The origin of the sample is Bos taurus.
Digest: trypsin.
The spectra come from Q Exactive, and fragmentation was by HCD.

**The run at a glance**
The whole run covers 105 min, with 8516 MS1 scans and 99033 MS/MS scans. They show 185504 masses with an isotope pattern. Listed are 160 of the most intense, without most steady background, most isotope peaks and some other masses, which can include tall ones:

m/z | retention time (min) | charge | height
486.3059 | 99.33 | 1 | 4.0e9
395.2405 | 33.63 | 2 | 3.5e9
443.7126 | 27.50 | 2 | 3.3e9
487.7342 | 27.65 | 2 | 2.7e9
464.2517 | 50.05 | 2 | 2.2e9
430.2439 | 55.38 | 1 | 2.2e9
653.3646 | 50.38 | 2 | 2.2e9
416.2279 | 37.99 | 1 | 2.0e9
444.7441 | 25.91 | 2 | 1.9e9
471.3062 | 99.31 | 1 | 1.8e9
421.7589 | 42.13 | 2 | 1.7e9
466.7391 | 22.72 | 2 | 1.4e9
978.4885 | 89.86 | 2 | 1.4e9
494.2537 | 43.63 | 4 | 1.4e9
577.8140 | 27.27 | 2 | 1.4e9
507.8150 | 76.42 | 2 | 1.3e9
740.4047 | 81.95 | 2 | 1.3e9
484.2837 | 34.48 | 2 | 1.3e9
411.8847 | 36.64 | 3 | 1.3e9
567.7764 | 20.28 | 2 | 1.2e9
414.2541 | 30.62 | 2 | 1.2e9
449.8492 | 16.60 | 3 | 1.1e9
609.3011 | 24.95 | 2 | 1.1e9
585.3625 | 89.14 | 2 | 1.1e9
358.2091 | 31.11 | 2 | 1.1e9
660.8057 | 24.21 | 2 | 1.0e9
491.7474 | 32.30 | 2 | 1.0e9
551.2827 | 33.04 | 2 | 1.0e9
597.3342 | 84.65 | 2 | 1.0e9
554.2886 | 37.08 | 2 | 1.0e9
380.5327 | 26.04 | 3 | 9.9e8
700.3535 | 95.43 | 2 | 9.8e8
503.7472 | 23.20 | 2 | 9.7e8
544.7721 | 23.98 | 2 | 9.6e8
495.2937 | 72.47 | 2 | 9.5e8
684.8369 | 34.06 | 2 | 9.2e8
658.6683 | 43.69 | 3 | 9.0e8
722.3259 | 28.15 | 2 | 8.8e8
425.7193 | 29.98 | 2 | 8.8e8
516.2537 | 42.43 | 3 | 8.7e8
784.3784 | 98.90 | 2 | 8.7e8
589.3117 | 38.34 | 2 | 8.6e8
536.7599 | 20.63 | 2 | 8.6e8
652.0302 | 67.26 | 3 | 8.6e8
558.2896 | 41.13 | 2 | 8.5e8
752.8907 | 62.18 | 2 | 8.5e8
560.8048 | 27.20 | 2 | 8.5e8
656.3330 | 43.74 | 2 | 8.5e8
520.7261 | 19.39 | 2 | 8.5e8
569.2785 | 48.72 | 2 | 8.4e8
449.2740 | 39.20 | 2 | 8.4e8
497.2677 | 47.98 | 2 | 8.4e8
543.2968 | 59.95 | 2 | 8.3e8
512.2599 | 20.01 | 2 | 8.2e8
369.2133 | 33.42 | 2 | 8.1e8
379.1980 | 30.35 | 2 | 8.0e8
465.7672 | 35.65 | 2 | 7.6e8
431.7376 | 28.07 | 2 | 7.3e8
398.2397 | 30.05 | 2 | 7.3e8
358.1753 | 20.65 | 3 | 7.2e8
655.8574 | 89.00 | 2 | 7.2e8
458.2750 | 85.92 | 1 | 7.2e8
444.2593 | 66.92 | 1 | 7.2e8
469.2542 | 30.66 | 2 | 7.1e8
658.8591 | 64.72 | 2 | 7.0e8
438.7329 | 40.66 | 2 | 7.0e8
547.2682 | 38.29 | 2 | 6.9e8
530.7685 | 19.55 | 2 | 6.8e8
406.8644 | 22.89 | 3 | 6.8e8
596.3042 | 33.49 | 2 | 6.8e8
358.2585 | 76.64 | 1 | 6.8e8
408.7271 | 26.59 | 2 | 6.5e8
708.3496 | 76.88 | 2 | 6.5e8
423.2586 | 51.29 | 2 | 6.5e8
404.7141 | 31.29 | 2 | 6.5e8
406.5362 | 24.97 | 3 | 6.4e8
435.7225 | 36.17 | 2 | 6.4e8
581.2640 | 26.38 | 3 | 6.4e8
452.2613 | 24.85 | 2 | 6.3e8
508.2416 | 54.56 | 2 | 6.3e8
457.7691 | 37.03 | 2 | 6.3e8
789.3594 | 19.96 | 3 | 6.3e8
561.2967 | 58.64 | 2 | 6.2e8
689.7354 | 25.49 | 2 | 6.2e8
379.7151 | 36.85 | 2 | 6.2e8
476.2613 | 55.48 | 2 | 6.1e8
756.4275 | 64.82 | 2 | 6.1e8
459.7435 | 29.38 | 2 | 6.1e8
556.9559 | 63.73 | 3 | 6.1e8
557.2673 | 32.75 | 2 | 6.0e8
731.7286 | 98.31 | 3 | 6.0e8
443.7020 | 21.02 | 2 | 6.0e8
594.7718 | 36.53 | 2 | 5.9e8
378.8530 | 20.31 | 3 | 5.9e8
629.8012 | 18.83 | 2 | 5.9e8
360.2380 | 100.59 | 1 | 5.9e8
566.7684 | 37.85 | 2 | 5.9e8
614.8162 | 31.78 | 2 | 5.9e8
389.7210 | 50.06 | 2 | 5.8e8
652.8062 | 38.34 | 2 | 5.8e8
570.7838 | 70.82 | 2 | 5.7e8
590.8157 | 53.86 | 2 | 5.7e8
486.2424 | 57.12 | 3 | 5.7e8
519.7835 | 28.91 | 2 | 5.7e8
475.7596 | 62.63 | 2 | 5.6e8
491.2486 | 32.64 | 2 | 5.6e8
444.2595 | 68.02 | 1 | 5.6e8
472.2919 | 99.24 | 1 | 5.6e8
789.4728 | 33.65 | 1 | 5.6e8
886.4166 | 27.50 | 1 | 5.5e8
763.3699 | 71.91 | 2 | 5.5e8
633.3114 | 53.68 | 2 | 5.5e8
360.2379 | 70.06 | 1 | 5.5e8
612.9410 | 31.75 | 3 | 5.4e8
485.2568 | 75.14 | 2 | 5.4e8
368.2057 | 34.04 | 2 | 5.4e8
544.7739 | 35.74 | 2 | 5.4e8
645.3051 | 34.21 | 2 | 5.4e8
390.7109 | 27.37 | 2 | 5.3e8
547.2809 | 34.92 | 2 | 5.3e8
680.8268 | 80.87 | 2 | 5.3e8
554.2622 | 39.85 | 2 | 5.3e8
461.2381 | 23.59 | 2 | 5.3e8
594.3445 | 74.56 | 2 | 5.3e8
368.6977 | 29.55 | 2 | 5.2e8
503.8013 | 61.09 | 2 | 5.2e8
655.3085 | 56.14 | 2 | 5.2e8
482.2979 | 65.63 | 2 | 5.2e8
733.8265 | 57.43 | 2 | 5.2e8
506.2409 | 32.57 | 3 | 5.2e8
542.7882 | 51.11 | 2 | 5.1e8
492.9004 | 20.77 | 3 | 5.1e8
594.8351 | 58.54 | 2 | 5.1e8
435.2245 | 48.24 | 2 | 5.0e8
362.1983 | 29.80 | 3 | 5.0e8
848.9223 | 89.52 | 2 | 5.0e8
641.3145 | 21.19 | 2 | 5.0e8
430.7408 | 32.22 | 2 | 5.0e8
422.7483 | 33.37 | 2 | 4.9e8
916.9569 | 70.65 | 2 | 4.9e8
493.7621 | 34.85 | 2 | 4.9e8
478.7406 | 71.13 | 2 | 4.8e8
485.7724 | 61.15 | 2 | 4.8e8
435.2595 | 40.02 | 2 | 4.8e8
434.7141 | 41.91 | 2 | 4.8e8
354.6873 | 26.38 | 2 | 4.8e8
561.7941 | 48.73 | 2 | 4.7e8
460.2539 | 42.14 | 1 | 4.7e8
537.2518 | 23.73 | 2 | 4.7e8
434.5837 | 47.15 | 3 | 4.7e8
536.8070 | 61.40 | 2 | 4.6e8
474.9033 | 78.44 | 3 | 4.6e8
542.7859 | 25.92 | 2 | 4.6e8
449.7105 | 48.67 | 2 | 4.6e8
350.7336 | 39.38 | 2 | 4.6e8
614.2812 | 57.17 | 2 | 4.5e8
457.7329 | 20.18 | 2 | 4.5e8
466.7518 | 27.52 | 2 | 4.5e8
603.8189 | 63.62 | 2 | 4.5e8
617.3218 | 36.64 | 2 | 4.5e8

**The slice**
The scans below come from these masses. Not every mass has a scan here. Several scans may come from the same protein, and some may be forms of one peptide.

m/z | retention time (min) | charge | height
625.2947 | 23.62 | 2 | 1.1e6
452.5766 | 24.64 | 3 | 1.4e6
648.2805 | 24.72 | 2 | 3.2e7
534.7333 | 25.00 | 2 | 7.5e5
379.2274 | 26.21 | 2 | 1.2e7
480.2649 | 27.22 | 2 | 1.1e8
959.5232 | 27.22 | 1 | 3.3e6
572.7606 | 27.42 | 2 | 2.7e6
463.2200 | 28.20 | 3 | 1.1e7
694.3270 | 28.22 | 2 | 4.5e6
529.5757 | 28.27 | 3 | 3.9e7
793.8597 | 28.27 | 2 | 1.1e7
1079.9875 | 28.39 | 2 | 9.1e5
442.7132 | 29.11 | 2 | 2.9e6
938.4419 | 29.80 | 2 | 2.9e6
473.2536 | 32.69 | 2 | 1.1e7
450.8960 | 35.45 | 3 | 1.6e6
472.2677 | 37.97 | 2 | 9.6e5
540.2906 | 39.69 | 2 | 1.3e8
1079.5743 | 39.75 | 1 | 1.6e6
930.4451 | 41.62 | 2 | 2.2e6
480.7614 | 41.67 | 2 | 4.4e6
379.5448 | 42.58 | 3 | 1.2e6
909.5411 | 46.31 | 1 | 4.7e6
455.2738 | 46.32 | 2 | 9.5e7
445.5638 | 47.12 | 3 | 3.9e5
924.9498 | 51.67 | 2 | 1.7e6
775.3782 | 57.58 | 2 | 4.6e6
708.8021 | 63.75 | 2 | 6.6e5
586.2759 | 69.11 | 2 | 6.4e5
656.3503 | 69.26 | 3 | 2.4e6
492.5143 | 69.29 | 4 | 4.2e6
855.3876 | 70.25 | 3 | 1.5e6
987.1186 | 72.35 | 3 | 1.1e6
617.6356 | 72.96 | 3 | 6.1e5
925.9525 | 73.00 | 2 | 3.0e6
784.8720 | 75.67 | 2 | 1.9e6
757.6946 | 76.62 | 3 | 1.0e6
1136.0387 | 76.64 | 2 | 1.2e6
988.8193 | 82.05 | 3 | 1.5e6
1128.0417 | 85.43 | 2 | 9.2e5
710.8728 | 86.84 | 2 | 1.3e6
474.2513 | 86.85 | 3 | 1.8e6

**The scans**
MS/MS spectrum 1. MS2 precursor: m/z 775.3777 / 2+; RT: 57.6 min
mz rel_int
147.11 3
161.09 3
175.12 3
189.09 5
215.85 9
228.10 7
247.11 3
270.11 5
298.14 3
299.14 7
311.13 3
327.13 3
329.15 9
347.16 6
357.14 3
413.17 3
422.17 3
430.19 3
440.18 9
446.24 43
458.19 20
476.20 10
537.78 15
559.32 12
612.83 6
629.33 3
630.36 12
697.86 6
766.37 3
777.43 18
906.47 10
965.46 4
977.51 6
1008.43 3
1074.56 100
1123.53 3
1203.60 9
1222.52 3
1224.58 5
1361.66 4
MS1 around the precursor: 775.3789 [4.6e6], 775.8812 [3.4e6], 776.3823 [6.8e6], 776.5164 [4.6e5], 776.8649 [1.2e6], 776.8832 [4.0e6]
Top hit: TSGTEPAEFALPSSR [99%]
Annotated peaks: a(2) at 161.09, y(1) at 175.12, b(2) at 189.09, b(3)-H2O at 228.10, EPA internal at 298.14, b(4)-H2O at 329.15, b(4) at 347.16, y(4) at 446.24, b(5)-H2O at 458.19, b(5) at 476.20, y(10) 2+ at 537.78, y(5) at 559.32, PAEFAL internal at 629.33, y(6) at 630.36, precursor-H2O 2+ at 766.37, y(7) at 777.43, y(8) at 906.47, y(9) at 977.51, y(10) at 1074.56, y(11) at 1203.60, y(13) at 1361.66

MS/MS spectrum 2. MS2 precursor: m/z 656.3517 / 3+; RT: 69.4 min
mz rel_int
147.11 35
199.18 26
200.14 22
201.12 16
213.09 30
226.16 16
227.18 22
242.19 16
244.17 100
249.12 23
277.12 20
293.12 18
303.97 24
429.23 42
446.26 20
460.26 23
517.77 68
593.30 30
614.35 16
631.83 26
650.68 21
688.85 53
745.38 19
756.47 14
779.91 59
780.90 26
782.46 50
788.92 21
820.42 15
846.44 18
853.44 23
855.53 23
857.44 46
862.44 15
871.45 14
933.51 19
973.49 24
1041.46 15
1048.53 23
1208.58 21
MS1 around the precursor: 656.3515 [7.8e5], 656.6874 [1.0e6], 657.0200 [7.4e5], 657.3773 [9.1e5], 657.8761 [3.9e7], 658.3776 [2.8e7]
Top hit: IIDRNGIHDLDNISFPK [99%]
Annotated peaks: y(1) at 147.11, a(2) at 199.18, IS internal at 201.12, y(2)-H2O at 226.16, b(2) at 227.18, y(2) at 244.17, b(8) 2+ at 460.26, b(9) 2+ at 517.77, y(10) 2+ at 593.30, b(11) 2+ at 631.83, precursor-NH3 3+ at 650.68, b(12) 2+ at 688.85, b(13) 2+ at 745.38, b(14)-H2O 2+ at 779.91, b(7) at 782.46, b(14) 2+ at 788.92, y(7) at 820.42, b(15)-H2O 2+ at 853.44, b(15) 2+ at 862.44, y(8) at 933.51, y(9) at 1048.53

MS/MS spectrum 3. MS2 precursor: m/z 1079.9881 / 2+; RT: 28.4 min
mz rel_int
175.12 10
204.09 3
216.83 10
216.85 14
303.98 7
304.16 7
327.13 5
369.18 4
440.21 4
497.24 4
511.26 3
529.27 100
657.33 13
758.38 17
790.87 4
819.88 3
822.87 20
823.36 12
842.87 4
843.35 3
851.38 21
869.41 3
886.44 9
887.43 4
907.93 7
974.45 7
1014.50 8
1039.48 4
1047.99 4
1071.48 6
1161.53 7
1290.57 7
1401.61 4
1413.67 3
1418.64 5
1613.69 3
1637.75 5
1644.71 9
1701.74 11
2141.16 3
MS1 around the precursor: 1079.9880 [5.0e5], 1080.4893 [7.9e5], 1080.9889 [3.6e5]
Top hit: ADGTLGPEQEM(+15.99)QQTQPQER [99%]
Annotated peaks: y(1) at 175.12, y(2) at 304.16, b(4)-H2O at 327.13, b(5)-H2O at 440.21, b(6)-H2O at 497.24, y(4)-H2O at 511.26, y(4) at 529.27, y(5) at 657.33, y(6) at 758.38, y(13)-CH4SO 2+ at 790.87, y(13) 2+ at 822.87, y(14)-NH3 2+ at 842.87, y(14) 2+ at 851.38, b(9) at 869.41, y(7) at 886.44, y(15) 2+ at 907.93, y(8) at 1014.50, precursor-CH4SO 2+ at 1047.99, precursor-NH3 2+ at 1071.48, y(9) at 1161.53, y(10) at 1290.57, b(13) at 1401.61, y(11) at 1418.64, b(15)-NH3 at 1613.69, y(14)-CH4SO at 1637.75, y(13) at 1644.71, y(14) at 1701.74

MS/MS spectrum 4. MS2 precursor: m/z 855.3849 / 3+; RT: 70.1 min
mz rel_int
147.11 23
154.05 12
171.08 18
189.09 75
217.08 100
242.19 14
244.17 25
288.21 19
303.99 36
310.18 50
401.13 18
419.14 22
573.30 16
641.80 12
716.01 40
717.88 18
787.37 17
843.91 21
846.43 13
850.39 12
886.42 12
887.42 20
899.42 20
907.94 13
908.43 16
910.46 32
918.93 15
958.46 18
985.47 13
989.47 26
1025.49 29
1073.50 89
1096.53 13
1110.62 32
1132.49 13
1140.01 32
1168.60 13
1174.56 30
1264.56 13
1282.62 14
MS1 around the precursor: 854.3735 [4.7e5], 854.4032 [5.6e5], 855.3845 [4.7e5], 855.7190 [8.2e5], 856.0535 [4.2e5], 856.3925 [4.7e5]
Top hit: SESDPAYQLYQDAAN(+0.98)SLREDYK [98%]
Annotated peaks: y(1) at 147.11, a(2) at 189.09, b(2) at 217.08, y(2) at 310.18, b(4)-H2O at 401.13, b(4) at 419.14, PAYQL internal at 573.30, y(11) 2+ at 641.80, y(13) 2+ at 787.37, y(14) 2+ at 843.91, y(15)-NH3 2+ at 899.42, y(15) 2+ at 907.94, y(7) at 910.46, y(16) 2+ at 989.47, y(8) at 1025.49, y(18) 2+ at 1073.50, y(9) at 1096.53, y(20) 2+ at 1174.56, b(11)-H2O at 1264.56

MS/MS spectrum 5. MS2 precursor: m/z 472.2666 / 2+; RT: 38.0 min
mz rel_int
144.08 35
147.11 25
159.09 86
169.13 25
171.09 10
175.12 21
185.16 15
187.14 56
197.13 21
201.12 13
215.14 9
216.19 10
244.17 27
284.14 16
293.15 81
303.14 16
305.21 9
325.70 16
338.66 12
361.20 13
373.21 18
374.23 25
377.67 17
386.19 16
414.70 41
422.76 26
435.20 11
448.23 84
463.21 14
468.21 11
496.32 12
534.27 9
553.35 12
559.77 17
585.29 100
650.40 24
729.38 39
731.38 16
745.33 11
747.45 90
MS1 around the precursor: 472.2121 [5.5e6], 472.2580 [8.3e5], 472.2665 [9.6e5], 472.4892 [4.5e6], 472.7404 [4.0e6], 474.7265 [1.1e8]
Top hit: LVVMQPEK [90%]
Annotated peaks: y(1) at 147.11, a(2) at 185.16, y(3) at 373.21, y(6) at 731.38

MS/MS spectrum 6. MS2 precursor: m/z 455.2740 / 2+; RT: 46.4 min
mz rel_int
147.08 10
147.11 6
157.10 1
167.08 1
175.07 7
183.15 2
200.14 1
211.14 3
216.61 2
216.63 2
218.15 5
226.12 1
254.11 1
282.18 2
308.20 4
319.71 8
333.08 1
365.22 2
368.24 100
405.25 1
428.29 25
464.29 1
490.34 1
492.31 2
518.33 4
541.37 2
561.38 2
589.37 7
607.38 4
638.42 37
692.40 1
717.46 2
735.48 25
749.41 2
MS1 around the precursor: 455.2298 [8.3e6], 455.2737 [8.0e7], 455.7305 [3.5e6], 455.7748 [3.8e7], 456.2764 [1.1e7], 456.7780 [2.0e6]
Top hit: SSPPIPLAK [99%]
Annotated peaks: a(2) at 147.08, y(1) at 147.11, b(2) at 175.07, PI-CO internal at 183.15, y(2)-H2O at 200.14, PI internal at 211.14, y(2) at 218.15, b(3)-H2O at 254.11, PLA internal at 282.18, PPI internal at 308.20, y(6) 2+ at 319.71, y(7) 2+ at 368.24, PPIP internal at 405.25, y(4) at 428.29, PIPLA internal at 492.31, PPIPL internal at 518.33, y(5) at 541.37, PPIPLA internal at 589.37, y(6) at 638.42, b(7) at 692.40, y(7) at 735.48
Likely interfering peptide: C(+57.02)GDLVFAK, 2+, precursor 455.23. Ions: b(3) at 333.08, y(3) at 365.22, y(4) at 464.29, y(7) at 749.41

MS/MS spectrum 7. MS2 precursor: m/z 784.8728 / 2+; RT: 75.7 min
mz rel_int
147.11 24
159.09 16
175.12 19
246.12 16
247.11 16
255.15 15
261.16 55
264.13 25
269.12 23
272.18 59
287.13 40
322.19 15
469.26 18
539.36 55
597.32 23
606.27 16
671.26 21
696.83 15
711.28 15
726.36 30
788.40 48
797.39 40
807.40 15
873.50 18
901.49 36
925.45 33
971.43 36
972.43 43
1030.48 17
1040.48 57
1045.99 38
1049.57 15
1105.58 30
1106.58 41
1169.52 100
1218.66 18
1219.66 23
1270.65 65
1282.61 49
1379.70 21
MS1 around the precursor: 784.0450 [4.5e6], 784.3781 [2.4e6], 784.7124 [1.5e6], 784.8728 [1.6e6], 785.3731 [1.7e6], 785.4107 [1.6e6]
Top hit: ASQIEDQAEQFFR [99%]
Annotated peaks: y(1) at 175.12, b(3)-H2O at 269.12, b(3) at 287.13, y(2) at 322.19, y(3) at 469.26, y(11)-H2O 2+ at 696.83, y(5) at 726.36, y(6) at 797.39, y(7) at 925.45, b(9) at 972.43, y(8) at 1040.48, y(9) at 1169.52, y(10) at 1282.61

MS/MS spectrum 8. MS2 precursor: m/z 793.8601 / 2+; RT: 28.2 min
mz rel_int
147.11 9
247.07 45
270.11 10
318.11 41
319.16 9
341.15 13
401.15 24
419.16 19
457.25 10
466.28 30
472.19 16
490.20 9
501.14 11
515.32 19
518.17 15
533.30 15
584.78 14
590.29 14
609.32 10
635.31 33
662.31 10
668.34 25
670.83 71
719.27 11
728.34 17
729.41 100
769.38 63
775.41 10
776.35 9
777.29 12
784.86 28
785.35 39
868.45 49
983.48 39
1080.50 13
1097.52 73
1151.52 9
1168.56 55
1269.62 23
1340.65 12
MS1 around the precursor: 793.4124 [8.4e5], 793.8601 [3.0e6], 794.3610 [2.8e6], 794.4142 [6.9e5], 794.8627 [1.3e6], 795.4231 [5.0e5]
Top hit: MDATANDVTSDRYK [99%]
Annotated peaks: y(1) at 147.11, b(2) at 247.07, b(3) at 318.11, b(4)-H2O at 401.15, b(4) at 419.16, y(3) at 466.28, b(5)-H2O at 472.19, b(5) at 490.20, y(10) 2+ at 584.78, y(11) 2+ at 635.31, y(12)-NH3 2+ at 662.31, y(5) at 668.34, y(12) 2+ at 670.83, b(7) at 719.27, y(13) 2+ at 728.34, y(6) at 769.38, precursor-H2O 2+ at 784.86, precursor-NH3 2+ at 785.35, y(7) at 868.45, y(8) at 983.48, y(9)-NH3 at 1080.50, y(9) at 1097.52, y(10)-NH3 at 1151.52, y(10) at 1168.56, y(11) at 1269.62, y(12) at 1340.65

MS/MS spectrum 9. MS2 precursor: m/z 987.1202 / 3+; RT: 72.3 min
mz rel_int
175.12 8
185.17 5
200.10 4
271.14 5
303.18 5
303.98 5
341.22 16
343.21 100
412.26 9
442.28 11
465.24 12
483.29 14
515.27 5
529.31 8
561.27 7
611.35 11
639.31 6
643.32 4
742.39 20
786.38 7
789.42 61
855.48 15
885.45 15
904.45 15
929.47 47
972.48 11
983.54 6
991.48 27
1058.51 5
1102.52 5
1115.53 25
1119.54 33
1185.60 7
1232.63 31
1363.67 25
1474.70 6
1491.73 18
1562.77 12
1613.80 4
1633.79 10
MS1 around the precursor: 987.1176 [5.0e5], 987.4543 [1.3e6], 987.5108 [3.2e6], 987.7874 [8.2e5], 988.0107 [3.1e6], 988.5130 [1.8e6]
Top hit: PGAVGAGEFVSPC(+57.02)ESGDNLGEPSALEEQR [90%]
Annotated peaks: y(1) at 175.12, y(2) at 303.18, y(8) 2+ at 465.24, y(4) at 561.27, b(8) at 639.31, b(9) at 786.38, b(10) at 885.45, y(8) at 929.47, b(11) at 972.48, y(9) at 1058.51, y(10) at 1115.53

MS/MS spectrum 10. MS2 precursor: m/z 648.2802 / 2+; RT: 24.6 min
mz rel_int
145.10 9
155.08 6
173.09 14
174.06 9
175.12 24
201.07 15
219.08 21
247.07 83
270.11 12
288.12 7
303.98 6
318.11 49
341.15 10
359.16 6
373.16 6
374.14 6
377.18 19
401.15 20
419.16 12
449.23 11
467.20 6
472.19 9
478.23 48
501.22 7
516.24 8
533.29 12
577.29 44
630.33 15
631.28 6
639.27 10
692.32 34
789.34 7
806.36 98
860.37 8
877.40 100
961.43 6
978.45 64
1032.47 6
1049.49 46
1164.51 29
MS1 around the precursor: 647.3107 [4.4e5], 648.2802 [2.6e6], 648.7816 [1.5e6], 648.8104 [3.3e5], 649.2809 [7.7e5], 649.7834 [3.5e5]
Compared with scan 8, the neutral mass is about 291.16 Da lighter. Recurring here: scan 8's b(2), b(3) and b(4). Shifted by that mass: scan 8's y(3) to 175.12 (y(1) here), y(5) to 377.18 (y(3) here), y(6) to 478.23 (y(4) here), y(7) to 577.29 (y(5) here), y(8) to 692.32 (y(6) here).
Top hit: MDATANDVTSDR [99%]
Annotated peaks: AT-CO internal at 145.10, AT-H2O internal at 155.08, AT internal at 173.09, y(1) at 175.12, a(2) at 219.08, b(2) at 247.07, DAT-H2O internal at 270.11, DAT internal at 288.12, b(3) at 318.11, DATA internal at 359.16, y(3) at 377.18, b(4)-H2O at 401.15, b(4) at 419.16, b(5)-H2O at 472.19, y(4) at 478.23, y(10)-H2O 2+ at 516.24, y(5) at 577.29, precursor-H2O 2+ at 639.27, y(6) at 692.32, y(7)-NH3 at 789.34, y(7) at 806.36, y(8)-NH3 at 860.37, y(8) at 877.40, y(9) at 978.45, y(10) at 1049.49, y(11) at 1164.51

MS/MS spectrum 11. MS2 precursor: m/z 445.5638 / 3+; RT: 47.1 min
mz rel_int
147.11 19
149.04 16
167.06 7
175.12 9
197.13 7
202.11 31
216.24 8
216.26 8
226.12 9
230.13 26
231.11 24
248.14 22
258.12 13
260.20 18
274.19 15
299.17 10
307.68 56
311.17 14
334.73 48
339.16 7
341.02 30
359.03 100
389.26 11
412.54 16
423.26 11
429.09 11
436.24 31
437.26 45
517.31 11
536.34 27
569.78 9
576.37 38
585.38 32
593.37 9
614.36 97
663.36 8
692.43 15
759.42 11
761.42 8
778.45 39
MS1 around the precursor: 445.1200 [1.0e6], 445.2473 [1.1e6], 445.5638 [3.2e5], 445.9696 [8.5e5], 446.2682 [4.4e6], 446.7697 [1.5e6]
Top hit: VPSYEPLRMDK [90%]
Annotated peaks: y(1) at 147.11, b(2) at 197.13, y(10) 3+ at 412.54, y(9) 2+ at 569.78, y(6) at 759.42
Likely interfering peptide: IGQGYLIK, 2+, precursor 446.27. Ions: y(2) at 260.20, b(3) at 299.17, y(4) at 536.34, y(5) at 593.37, y(7) at 778.45

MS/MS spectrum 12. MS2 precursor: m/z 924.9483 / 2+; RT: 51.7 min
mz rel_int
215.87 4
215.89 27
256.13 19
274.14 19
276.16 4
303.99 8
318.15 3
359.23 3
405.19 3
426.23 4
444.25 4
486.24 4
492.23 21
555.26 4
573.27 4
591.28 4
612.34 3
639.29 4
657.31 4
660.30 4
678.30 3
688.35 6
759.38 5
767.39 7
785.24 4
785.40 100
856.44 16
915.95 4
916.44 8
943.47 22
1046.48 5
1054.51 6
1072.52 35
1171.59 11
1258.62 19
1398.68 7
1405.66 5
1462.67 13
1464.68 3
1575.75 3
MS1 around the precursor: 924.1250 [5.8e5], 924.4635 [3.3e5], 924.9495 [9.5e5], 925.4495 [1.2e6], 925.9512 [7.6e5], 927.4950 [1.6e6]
Top hit: SSVLGM(+15.99)SVESAPPVSEEK [99%]
Annotated peaks: b(3)-H2O at 256.13, b(3) at 274.14, y(2) at 276.16, LGM(+15.99) internal at 318.15, y(3) at 405.19, b(5)-H2O at 426.23, b(5) at 444.25, y(4) at 492.23, b(6)-H2O at 573.27, b(6) at 591.28, b(7)-H2O at 660.30, b(7) at 678.30, y(6) at 688.35, b(8)-H2O at 759.38, y(7)-H2O at 767.39, y(7) at 785.40, y(8) at 856.44, precursor-H2O 2+ at 915.95, precursor-NH3 2+ at 916.44, y(9) at 943.47, b(11)-H2O at 1046.48, y(10)-H2O at 1054.51, y(10) at 1072.52, y(11) at 1171.59, b(13) at 1258.62, y(14)-CH4SO at 1398.68, y(13) at 1405.66, y(14) at 1462.67, y(15) at 1575.75

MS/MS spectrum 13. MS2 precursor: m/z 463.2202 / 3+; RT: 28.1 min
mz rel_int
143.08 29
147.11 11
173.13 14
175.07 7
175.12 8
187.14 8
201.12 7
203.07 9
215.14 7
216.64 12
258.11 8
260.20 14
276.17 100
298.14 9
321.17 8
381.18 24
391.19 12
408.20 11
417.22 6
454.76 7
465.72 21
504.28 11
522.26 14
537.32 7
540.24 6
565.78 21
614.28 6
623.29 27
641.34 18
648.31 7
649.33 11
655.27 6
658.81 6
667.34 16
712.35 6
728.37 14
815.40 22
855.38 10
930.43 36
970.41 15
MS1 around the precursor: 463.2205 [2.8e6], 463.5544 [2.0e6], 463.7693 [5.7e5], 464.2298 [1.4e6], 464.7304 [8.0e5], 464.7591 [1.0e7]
Top hit: AADSLDSSHLDTR [99%]
Annotated peaks: b(2) at 143.08, SL-CO internal at 173.13, SS internal at 175.07, y(1) at 175.12, SL internal at 201.12, DS internal at 203.07, b(3) at 258.11, y(2) at 276.17, y(5) 2+ at 321.17, y(3) at 391.19, y(7) 2+ at 408.20, y(8) 2+ at 465.72, y(4) at 504.28, y(9) 2+ at 522.26, y(10) 2+ at 565.78, y(11)-H2O 2+ at 614.28, y(11) 2+ at 623.29, y(5) at 641.34, y(12) 2+ at 658.81, y(6) at 728.37, y(7) at 815.40, y(8) at 930.43

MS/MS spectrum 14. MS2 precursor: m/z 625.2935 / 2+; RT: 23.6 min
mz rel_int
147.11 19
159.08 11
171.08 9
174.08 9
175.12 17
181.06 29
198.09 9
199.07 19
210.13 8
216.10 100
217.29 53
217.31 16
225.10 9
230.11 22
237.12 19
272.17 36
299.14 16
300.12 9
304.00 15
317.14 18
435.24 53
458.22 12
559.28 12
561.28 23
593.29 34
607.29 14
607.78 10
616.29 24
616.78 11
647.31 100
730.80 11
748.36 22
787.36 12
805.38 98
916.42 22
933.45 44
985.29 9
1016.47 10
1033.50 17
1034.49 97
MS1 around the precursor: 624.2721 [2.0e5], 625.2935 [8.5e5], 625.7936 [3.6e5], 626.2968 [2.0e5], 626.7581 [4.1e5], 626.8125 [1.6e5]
Top hit: SQTQGTPDYPR [99%]
Annotated peaks: GT internal at 159.08, y(1) at 175.12, b(2)-H2O at 198.09, b(2)-NH3 at 199.07, b(2) at 216.10, QT internal at 230.11, y(2) at 272.17, b(3)-H2O at 299.14, b(3)-NH3 at 300.12, b(3) at 317.14, y(3) at 435.24, y(8)-H2O 2+ at 458.22, precursor-H2O 2+ at 616.29, precursor-NH3 2+ at 616.78, y(5) at 647.31, y(6) at 748.36, y(7) at 805.38, y(8)-NH3 at 916.42, y(8) at 933.45, y(9)-H2O at 1016.47, y(9) at 1034.49

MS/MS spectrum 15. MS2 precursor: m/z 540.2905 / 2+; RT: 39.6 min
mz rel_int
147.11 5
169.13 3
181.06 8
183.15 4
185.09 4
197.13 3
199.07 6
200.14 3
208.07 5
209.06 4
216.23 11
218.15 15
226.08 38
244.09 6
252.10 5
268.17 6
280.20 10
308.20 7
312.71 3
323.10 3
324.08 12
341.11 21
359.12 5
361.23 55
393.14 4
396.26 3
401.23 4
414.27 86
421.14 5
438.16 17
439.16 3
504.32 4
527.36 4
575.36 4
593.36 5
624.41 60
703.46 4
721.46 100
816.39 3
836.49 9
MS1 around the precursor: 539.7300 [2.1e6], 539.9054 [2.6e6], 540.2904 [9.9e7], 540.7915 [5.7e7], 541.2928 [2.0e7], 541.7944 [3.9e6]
Top hit: ENDPPIPVAK [99%]
Annotated peaks: y(1) at 147.11, PV-CO internal at 169.13, PV internal at 197.13, y(2)-H2O at 200.14, y(2) at 218.15, b(2)-H2O at 226.08, b(2) at 244.09, PVA internal at 268.17, PPI internal at 308.20, y(6) 2+ at 312.71, b(3)-H2O at 341.11, b(3) at 359.12, y(7) 2+ at 361.23, y(4)-H2O at 396.26, y(4) at 414.27, b(4)-H2O at 438.16, PPIPV internal at 504.32, y(5) at 527.36, PPIPVA internal at 575.36, y(6) at 624.41, y(7) at 721.46, y(8) at 836.49

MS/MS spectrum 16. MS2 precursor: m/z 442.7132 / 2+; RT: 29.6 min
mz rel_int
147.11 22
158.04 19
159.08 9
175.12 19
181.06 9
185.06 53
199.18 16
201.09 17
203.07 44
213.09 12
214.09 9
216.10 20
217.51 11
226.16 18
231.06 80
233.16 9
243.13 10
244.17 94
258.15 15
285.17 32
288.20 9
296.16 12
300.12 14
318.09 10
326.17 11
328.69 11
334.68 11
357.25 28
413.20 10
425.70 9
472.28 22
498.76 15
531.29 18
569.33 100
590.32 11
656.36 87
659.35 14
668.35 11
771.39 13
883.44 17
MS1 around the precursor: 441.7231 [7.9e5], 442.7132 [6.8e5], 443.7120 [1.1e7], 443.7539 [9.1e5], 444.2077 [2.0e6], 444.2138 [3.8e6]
Top hit: FM(+15.99)LESNK [90%]
Annotated peaks: y(1) at 147.11, y(5) at 590.32
Likely interfering peptide: DDSPDLPK, 2+, precursor 443.71. Ions: b(2) at 231.06, y(2) at 244.17, b(3) at 318.09, y(3) at 357.25, y(4) at 472.28, y(5) at 569.33, y(6) at 656.36, y(7) at 771.39

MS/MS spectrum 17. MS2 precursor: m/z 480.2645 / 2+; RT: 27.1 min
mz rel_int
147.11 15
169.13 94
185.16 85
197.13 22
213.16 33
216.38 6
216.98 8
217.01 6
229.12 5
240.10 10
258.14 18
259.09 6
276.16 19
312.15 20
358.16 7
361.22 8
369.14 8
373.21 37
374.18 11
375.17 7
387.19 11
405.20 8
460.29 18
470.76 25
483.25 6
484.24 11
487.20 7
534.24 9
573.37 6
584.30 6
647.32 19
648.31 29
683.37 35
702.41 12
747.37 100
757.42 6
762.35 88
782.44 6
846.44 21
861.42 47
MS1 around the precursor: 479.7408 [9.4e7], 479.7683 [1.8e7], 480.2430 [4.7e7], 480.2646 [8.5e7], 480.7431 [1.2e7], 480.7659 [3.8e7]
Relative to scan 5, this peptide measures about 16.00 Da heavier. Recurring here: that scan's y(1) and y(3). Moved by the same mass: scan 5's y(6) to 747.37.
Top hit: LVVM(+15.99)QPEK [99%]
Annotated peaks: y(1) at 147.11, a(2) at 185.16, b(2) at 213.16, y(2)-H2O at 258.14, y(2) at 276.16, y(3) at 373.21, y(6) 2+ at 374.18, VM(+15.99)Q internal at 375.17, y(4)-H2O at 483.25, y(4)-NH3 at 484.24, y(5)-CH4SO at 584.30, y(5) at 648.31, y(6)-CH4SO at 683.37, y(6) at 747.37, y(7)-CH4SO at 782.44, y(7) at 846.44

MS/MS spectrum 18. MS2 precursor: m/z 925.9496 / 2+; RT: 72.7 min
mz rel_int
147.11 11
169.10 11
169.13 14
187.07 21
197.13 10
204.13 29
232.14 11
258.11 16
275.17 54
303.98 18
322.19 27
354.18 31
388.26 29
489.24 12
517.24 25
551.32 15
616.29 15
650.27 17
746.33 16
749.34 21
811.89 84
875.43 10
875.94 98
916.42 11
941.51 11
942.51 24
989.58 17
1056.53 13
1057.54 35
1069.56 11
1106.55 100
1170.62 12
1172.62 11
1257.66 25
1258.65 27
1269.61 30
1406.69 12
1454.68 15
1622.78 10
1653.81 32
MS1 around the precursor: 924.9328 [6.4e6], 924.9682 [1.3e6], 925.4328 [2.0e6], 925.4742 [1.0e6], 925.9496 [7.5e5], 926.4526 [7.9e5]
Top hit: EVPAGQYPFIVTSDDGR [90%]
Annotated peaks: y(2) at 232.14, PAGQ internal at 354.18, PAGQY internal at 517.24, y(6) at 650.27, y(7) at 749.34, y(15) 2+ at 811.89, y(10) at 1106.55, y(11) at 1269.61, y(13) at 1454.68, y(15) at 1622.78

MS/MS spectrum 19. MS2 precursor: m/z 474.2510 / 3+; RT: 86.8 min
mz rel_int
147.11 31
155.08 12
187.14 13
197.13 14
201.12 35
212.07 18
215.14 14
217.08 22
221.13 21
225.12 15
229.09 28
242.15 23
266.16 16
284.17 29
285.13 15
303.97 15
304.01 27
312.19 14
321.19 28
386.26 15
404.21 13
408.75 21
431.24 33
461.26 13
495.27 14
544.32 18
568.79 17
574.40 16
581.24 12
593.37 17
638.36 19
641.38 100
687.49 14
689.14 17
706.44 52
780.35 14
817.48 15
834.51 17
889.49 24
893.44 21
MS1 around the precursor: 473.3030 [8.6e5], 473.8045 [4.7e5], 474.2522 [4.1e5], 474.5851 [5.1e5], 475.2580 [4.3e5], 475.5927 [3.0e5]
Top hit: NNFGVTFPIFHK [99%]
Annotated peaks: y(1) at 147.11, b(2)-NH3 at 212.07, b(2) at 229.09, y(2)-H2O at 266.16, y(2) at 284.17, y(5) 2+ at 321.19, y(3) at 431.24, PIFH internal at 495.27, y(4) at 544.32, y(5) at 641.38, y(7) at 889.49

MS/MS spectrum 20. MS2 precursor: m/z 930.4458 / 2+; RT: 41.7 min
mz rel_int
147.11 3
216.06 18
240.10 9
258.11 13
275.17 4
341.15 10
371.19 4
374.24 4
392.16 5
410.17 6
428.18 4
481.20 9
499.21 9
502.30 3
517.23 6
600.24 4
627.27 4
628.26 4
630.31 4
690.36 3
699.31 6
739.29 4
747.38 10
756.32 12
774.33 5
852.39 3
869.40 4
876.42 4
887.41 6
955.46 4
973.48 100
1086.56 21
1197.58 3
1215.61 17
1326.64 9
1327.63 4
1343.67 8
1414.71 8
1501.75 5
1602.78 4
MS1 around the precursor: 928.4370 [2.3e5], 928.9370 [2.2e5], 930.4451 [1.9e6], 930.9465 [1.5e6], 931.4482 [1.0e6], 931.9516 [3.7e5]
Top hit: EQTSAQELPEGGMQVQK [99%]
Annotated peaks: y(1) at 147.11, b(2)-H2O at 240.10, b(2) at 258.11, y(2) at 275.17, b(3)-H2O at 341.15, QEL internal at 371.19, y(3) at 374.24, b(4)-H2O at 428.18, b(5)-H2O at 499.21, y(4) at 502.30, b(5) at 517.23, PEGGMQ internal at 600.24, b(6)-H2O at 627.27, b(6)-NH3 at 628.26, y(6) at 690.36, y(7) at 747.38, b(7)-H2O at 756.32, b(7) at 774.33, b(8)-H2O at 869.40, y(8) at 876.42, b(8) at 887.41, y(9)-H2O at 955.46, y(9) at 973.48, y(10) at 1086.56, y(11)-H2O at 1197.58, y(11) at 1215.61, y(12)-NH3 at 1326.64, y(12) at 1343.67, y(13) at 1414.71, y(14) at 1501.75, y(15) at 1602.78

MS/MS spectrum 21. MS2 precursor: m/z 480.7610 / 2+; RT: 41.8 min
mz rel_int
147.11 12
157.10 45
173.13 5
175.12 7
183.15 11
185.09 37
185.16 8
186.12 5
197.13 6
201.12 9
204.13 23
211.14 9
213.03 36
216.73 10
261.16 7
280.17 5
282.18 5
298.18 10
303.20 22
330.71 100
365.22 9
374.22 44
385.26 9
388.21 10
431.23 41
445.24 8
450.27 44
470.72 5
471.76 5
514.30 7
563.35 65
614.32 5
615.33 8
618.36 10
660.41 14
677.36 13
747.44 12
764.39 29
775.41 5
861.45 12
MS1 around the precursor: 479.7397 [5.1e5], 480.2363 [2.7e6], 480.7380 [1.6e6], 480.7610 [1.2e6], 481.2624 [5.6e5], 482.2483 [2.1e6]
Top hit: VPSYEPLR [99%]
Annotated peaks: y(1) at 175.12, b(2) at 197.13, y(3) at 385.26, y(7) 2+ at 431.23, y(4) at 514.30, y(5) at 677.36, y(6) at 764.39, y(7) at 861.45

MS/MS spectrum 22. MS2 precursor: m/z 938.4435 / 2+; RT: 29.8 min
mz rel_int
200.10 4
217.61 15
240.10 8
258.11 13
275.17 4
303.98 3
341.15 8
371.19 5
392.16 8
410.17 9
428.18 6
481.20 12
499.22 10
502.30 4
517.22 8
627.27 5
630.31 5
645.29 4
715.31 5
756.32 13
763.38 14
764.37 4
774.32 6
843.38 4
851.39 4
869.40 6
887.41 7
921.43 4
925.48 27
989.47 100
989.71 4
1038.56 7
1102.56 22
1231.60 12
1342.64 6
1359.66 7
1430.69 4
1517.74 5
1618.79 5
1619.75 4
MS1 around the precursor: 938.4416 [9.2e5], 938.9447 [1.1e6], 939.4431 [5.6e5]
Relative to scan 20, this peptide measures about 16.00 Da heavier. Shared peaks include scan 20's b(2), b(5), b(7), b(8), y(2) and y(4). Moved by the same mass: that scan's y(7) to 763.38, y(9) to 989.47, y(10) to 1102.56, y(11) to 1231.60, y(12) to 1359.66.
Top hit: EQTSAQELPEGGM(+15.99)QVQK [99%]
Annotated peaks: AQ internal at 200.10, b(2)-H2O at 240.10, b(2) at 258.11, y(2) at 275.17, b(3)-H2O at 341.15, QEL internal at 371.19, b(4)-H2O at 428.18, b(5)-H2O at 499.22, y(4) at 502.30, b(5) at 517.22, b(6)-H2O at 627.27, b(6) at 645.29, b(7)-H2O at 756.32, y(7) at 763.38, b(7) at 774.32, b(8)-H2O at 869.40, b(8) at 887.41, y(9)-CH4SO at 925.48, y(9) at 989.47, y(10)-CH4SO at 1038.56, y(10) at 1102.56, y(11) at 1231.60, y(12)-NH3 at 1342.64, y(12) at 1359.66, y(13) at 1430.69, y(14) at 1517.74, y(15) at 1618.79

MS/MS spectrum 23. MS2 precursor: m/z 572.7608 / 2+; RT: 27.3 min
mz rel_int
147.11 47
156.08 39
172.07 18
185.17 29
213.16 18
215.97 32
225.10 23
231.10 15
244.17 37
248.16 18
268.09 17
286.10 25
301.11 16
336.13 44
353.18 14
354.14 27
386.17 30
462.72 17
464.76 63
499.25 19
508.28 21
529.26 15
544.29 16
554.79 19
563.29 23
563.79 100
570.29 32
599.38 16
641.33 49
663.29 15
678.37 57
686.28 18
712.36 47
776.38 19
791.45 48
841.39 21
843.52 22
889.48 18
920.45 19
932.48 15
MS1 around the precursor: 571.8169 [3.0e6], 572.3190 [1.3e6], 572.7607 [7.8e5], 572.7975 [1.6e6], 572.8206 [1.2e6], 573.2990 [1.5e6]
Top hit: DSTEAAAITEH [99%]
Annotated peaks: y(1) at 156.08, b(3)-H2O at 286.10, y(3) at 386.17, y(9)-H2O 2+ at 462.72, y(4) at 499.25, y(5) at 570.29, y(6) at 641.33, y(7) at 712.36, y(8) at 841.39

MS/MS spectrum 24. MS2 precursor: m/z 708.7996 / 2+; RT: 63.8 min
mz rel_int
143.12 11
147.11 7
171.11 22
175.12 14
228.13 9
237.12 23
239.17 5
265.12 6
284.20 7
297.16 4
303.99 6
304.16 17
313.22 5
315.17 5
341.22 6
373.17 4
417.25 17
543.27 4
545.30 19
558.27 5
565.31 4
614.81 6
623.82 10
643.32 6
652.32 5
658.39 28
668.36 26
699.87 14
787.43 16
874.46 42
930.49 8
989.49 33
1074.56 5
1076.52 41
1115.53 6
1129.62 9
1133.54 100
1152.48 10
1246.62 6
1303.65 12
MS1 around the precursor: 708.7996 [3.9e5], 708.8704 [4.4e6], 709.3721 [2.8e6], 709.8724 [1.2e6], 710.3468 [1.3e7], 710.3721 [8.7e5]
Top hit: TYEDDSPEWFK [60%]; or other [40%]
Annotated peaks: y(1) at 147.11, a(2) at 237.12, b(2) at 265.12, y(9) at 1152.48

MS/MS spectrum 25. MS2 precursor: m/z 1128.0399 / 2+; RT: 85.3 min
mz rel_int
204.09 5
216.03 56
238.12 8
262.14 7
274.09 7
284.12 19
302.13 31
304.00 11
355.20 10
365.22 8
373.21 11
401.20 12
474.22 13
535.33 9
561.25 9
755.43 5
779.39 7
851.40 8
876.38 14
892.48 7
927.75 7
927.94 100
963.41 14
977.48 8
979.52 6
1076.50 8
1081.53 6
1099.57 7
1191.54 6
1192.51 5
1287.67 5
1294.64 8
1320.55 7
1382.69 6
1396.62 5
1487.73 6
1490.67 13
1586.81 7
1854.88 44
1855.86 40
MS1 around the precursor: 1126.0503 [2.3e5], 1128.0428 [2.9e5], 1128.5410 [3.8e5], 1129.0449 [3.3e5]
Top hit: ETAVPGPLGIEDISPSMSPDDK [99%]
Annotated peaks: y(2) at 262.14, b(3)-H2O at 284.12, b(3) at 302.13, PGPL internal at 365.22, a(4) at 373.21, b(4) at 401.20, y(4) at 474.22, PGPLGI internal at 535.33, y(5) at 561.25, y(8) at 876.38, y(18) 2+ at 927.94, y(9) at 963.41, y(19) 2+ at 977.48, y(10) at 1076.50, y(12) at 1320.55, y(14) at 1490.67, y(18) at 1854.88

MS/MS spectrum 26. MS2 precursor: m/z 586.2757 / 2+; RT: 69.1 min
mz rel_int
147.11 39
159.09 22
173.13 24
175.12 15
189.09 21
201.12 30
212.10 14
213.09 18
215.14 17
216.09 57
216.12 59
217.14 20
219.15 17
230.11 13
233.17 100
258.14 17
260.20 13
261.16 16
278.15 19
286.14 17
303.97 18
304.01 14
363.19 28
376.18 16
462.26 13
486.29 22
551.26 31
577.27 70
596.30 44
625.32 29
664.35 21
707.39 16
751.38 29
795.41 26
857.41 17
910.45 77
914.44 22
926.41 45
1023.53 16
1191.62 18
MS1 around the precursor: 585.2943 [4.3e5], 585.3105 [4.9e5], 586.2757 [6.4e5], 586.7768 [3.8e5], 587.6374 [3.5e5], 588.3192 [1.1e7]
Top hit: QEYSLSWMK [99%]
Annotated peaks: y(1) at 147.11, W immonium at 159.09, a(2) at 230.11, y(2) at 278.15, y(4) at 551.26, precursor-H2O 2+ at 577.27, y(5) at 664.35, y(6) at 751.38, y(7) at 914.44

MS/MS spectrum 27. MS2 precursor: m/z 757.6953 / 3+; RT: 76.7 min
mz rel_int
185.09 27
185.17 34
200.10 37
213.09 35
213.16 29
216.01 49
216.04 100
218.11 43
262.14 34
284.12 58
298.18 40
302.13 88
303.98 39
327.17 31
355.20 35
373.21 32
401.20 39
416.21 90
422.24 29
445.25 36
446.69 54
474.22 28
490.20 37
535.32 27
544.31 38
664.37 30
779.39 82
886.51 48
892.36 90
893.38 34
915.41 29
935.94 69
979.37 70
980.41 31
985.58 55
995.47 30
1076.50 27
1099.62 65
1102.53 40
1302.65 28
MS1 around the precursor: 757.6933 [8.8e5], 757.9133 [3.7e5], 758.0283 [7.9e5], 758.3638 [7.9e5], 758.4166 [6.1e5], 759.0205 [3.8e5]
Compared with scan 25, the neutral mass is about 16.00 Da heavier. Shared peaks include that scan's b(3), b(4), y(2) and y(4). Shifted by that mass, divided by the ion's charge: that scan's y(8) to 892.36, y(18) 2+ to 935.94.
Top hit: ETAVPGPLGIEDISPSM(+15.99)SPDDK [90%]
Annotated peaks: b(2)-H2O at 213.09, y(2) at 262.14, b(3)-H2O at 284.12, ISP internal at 298.18, b(3) at 302.13, a(4) at 373.21, b(4) at 401.20, PGPLG internal at 422.24, y(8) 2+ at 446.69, y(4) at 474.22, y(9) 2+ at 490.20, PGPLGI internal at 535.32, y(8) at 892.36, y(18) 2+ at 935.94

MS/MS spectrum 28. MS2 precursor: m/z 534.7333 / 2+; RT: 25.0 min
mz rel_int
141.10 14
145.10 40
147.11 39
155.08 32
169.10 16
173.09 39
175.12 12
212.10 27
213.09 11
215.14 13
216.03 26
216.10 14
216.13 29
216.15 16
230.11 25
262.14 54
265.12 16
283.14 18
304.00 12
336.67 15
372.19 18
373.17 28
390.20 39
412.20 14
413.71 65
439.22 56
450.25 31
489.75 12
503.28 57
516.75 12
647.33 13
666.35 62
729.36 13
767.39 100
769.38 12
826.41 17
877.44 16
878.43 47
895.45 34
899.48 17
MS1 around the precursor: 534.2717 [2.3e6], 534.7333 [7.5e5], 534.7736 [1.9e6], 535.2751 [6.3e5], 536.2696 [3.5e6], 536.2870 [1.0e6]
Top hit: no reliable match
Part of the spectrum fits: ATQTYLQDK, 2+, precursor 534.27. Ions: y(1) at 147.11, b(2) at 173.09, y(2) at 262.14, y(3) at 390.20, y(4) at 503.28, y(5) at 666.35, y(6) at 767.39, y(7) at 895.45

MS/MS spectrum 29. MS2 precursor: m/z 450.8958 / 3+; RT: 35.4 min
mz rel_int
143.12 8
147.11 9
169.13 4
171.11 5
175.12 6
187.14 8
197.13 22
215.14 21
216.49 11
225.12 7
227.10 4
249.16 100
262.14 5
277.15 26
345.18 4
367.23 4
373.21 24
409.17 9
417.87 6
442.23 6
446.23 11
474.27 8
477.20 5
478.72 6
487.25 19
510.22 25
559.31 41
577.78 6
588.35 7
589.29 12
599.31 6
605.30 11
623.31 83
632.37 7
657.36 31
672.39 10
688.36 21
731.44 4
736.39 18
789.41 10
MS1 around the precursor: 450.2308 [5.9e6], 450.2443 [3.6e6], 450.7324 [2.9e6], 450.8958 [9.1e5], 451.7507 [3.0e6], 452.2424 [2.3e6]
Against scan 11, the neutral mass is about 16.00 Da heavier. Shared peaks include scan 11's b(2) and y(1). Moved by the same mass, divided by the ion's charge: that scan's y(9) 2+ to 577.78, y(10) 3+ to 417.87.
Top hit: VPSYEPLRM(+15.99)DK [90%]
Annotated peaks: y(1) at 147.11, a(2) at 169.13, b(2) at 197.13, y(2) at 262.14, y(3)-CH4SO at 345.18, y(3) at 409.17, y(10) 3+ at 417.87, y(9) 2+ at 577.78

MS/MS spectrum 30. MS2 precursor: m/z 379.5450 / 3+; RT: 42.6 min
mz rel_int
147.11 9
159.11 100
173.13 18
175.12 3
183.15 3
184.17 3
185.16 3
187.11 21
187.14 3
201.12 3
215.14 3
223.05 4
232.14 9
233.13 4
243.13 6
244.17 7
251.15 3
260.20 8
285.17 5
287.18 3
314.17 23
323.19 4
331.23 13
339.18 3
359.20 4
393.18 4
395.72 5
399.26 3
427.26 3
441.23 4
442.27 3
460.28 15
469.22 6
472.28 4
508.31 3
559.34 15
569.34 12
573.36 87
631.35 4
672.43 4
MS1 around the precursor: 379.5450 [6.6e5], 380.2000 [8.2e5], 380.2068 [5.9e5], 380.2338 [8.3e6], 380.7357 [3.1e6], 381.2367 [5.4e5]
Top hit: PAYHVPLSPR [75%]; or other [25%]
Annotated peaks: y(1) at 175.12, y(5) 2+ at 285.17, y(3) at 359.20, a(4) at 441.23, b(4) at 469.22, y(5) at 569.34

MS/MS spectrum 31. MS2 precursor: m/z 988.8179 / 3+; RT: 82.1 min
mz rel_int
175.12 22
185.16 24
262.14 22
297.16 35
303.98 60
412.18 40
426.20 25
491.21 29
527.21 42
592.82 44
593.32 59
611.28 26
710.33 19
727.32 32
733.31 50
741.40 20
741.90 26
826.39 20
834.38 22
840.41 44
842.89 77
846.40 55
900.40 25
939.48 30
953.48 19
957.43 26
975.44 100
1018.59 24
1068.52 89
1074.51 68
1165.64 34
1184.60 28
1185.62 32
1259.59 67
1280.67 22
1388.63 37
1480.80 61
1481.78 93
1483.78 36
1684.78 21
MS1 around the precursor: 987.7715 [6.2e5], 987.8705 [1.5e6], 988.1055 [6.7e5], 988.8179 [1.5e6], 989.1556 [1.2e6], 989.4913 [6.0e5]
Top hit: LVPAENDSILLDPAQEGQVELNQNDDK [90%]
Annotated peaks: a(2) at 185.16, y(2) at 262.14, PAQ internal at 297.16, PAEN internal at 412.18, PAQE internal at 426.20, y(4) at 491.21, PAEND internal at 527.21, PAQEGQ internal at 611.28, y(6) at 733.31, b(8) at 826.39, y(15)-NH3 2+ at 834.38, y(15) 2+ at 842.89, y(7) at 846.40, y(16) 2+ at 900.40, b(9) at 939.48, y(8)-H2O at 957.43, y(8) at 975.44, y(9) at 1074.51, b(11) at 1165.64, y(11) at 1259.59, b(12) at 1280.67, y(12) at 1388.63, y(15) at 1684.78

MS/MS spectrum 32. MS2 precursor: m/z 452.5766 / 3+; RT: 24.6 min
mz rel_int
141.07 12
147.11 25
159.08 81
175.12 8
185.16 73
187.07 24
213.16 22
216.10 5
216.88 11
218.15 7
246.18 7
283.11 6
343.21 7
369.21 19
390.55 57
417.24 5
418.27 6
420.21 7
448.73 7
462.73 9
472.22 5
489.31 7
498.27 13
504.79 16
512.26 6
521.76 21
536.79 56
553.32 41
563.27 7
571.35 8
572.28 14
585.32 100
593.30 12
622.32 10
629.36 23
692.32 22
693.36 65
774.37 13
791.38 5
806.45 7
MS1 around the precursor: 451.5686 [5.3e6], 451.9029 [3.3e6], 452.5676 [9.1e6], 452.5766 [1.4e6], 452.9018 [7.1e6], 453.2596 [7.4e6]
Top hit: LVTPEEERSPAK [90%]
Annotated peaks: y(1) at 147.11, a(2) at 185.16, b(2) at 213.16, y(2) at 218.15, b(9)-H2O 2+ at 512.26, y(9) 2+ at 521.76, y(10) 2+ at 572.28

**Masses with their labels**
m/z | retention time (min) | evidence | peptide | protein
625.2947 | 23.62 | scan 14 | SQTQGTPDYPR | MRPL49
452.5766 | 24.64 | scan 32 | LVTPEEERSPAK | TP53BP1
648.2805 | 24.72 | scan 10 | MDATANDVTSDR | PDIA4
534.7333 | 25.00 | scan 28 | unassigned | -
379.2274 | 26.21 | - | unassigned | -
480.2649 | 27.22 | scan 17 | LVVM(+15.99)QPEK | PDIA4
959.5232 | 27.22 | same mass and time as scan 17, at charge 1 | LVVM(+15.99)QPEK | PDIA4
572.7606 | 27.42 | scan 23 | DSTEAAAITEH | PDIA4
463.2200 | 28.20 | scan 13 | AADSLDSSHLDTR | TP53BP1
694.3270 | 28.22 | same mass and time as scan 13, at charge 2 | AADSLDSSHLDTR | TP53BP1
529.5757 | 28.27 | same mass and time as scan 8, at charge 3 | MDATANDVTSDRYK | PDIA4
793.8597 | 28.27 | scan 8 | MDATANDVTSDRYK | PDIA4
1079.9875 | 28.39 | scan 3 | ADGTLGPEQEM(+15.99)QQTQPQER | TP53BP1
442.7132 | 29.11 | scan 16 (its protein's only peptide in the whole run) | FM(+15.99)LESNK | RBM8A (rests on one peptide)
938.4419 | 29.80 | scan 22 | EQTSAQELPEGGM(+15.99)QVQK | TP53BP1
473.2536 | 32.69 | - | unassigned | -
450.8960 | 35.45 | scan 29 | VPSYEPLRM(+15.99)DK | NT5E
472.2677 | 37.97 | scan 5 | LVVMQPEK | PDIA4
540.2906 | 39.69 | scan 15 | ENDPPIPVAK | PDIA4
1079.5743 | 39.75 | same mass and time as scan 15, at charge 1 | ENDPPIPVAK | PDIA4
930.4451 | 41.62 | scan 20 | EQTSAQELPEGGMQVQK | TP53BP1
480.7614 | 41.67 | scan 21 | VPSYEPLR | NT5E
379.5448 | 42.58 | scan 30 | PAYHVPLSPR (uncertain) | F5, if the peptide is right
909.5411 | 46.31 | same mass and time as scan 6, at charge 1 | SSPPIPLAK | PDIA4
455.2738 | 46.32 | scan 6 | SSPPIPLAK | PDIA4
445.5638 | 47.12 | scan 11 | VPSYEPLRMDK | NT5E
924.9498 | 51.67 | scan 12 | SSVLGM(+15.99)SVESAPPVSEEK | TP53BP1
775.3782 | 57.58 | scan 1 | TSGTEPAEFALPSSR | TP53BP1
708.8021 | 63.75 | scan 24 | TYEDDSPEWFK (uncertain) | F5, if the peptide is right
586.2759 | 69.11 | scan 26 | QEYSLSWMK | SIRT2
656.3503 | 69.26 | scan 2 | IIDRNGIHDLDNISFPK | PSMB2
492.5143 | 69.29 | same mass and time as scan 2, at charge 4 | IIDRNGIHDLDNISFPK | PSMB2
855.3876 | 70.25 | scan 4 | SESDPAYQLYQDAAN(+0.98)SLREDYK | PDIA4
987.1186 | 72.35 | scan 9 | PGAVGAGEFVSPC(+57.02)ESGDNLGEPSALEEQR | TP53BP1
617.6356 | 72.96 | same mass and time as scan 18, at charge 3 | EVPAGQYPFIVTSDDGR | NT5E
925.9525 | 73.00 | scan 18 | EVPAGQYPFIVTSDDGR | NT5E
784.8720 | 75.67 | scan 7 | ASQIEDQAEQFFR | PIGK
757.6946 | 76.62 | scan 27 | ETAVPGPLGIEDISPSM(+15.99)SPDDK | TP53BP1
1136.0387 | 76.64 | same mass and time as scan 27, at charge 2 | ETAVPGPLGIEDISPSM(+15.99)SPDDK | TP53BP1
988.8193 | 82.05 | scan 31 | LVPAENDSILLDPAQEGQVELNQNDDK | TP53BP1
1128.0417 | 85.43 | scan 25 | ETAVPGPLGIEDISPSMSPDDK | TP53BP1
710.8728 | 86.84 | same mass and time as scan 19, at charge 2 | NNFGVTFPIFHK | GPX8
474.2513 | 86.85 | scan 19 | NNFGVTFPIFHK | GPX8

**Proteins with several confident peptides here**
- Scans 1, 3, 9, 12, 13, 20, 22, 25, 27, 31 and 32: 9 peptides of TP53-binding protein 1 (TP53BP1, E1BDS6). These scans cover residues 94-106, 123-140, 272-288, 553-579, 834-852, 1335-1349, 1407-1428, 1664-1675 and 1685-1713 of its 1966 residues.
- Scans 4, 5, 6, 8, 10, 15, 17 and 23: 7 peptides of Protein disulfide-isomerase A4 (PDIA4, Q29RV1). These scans cover residues 109-118, 225-233, 313-334, 354-361, 377-387 and 581-594 of its 643 residues.
- Scans 11, 18, 21 and 29: 3 peptides of 5'-nucleotidase (NT5E, Q05927). These scans cover residues 257-273 and 481-491 of its 574 residues.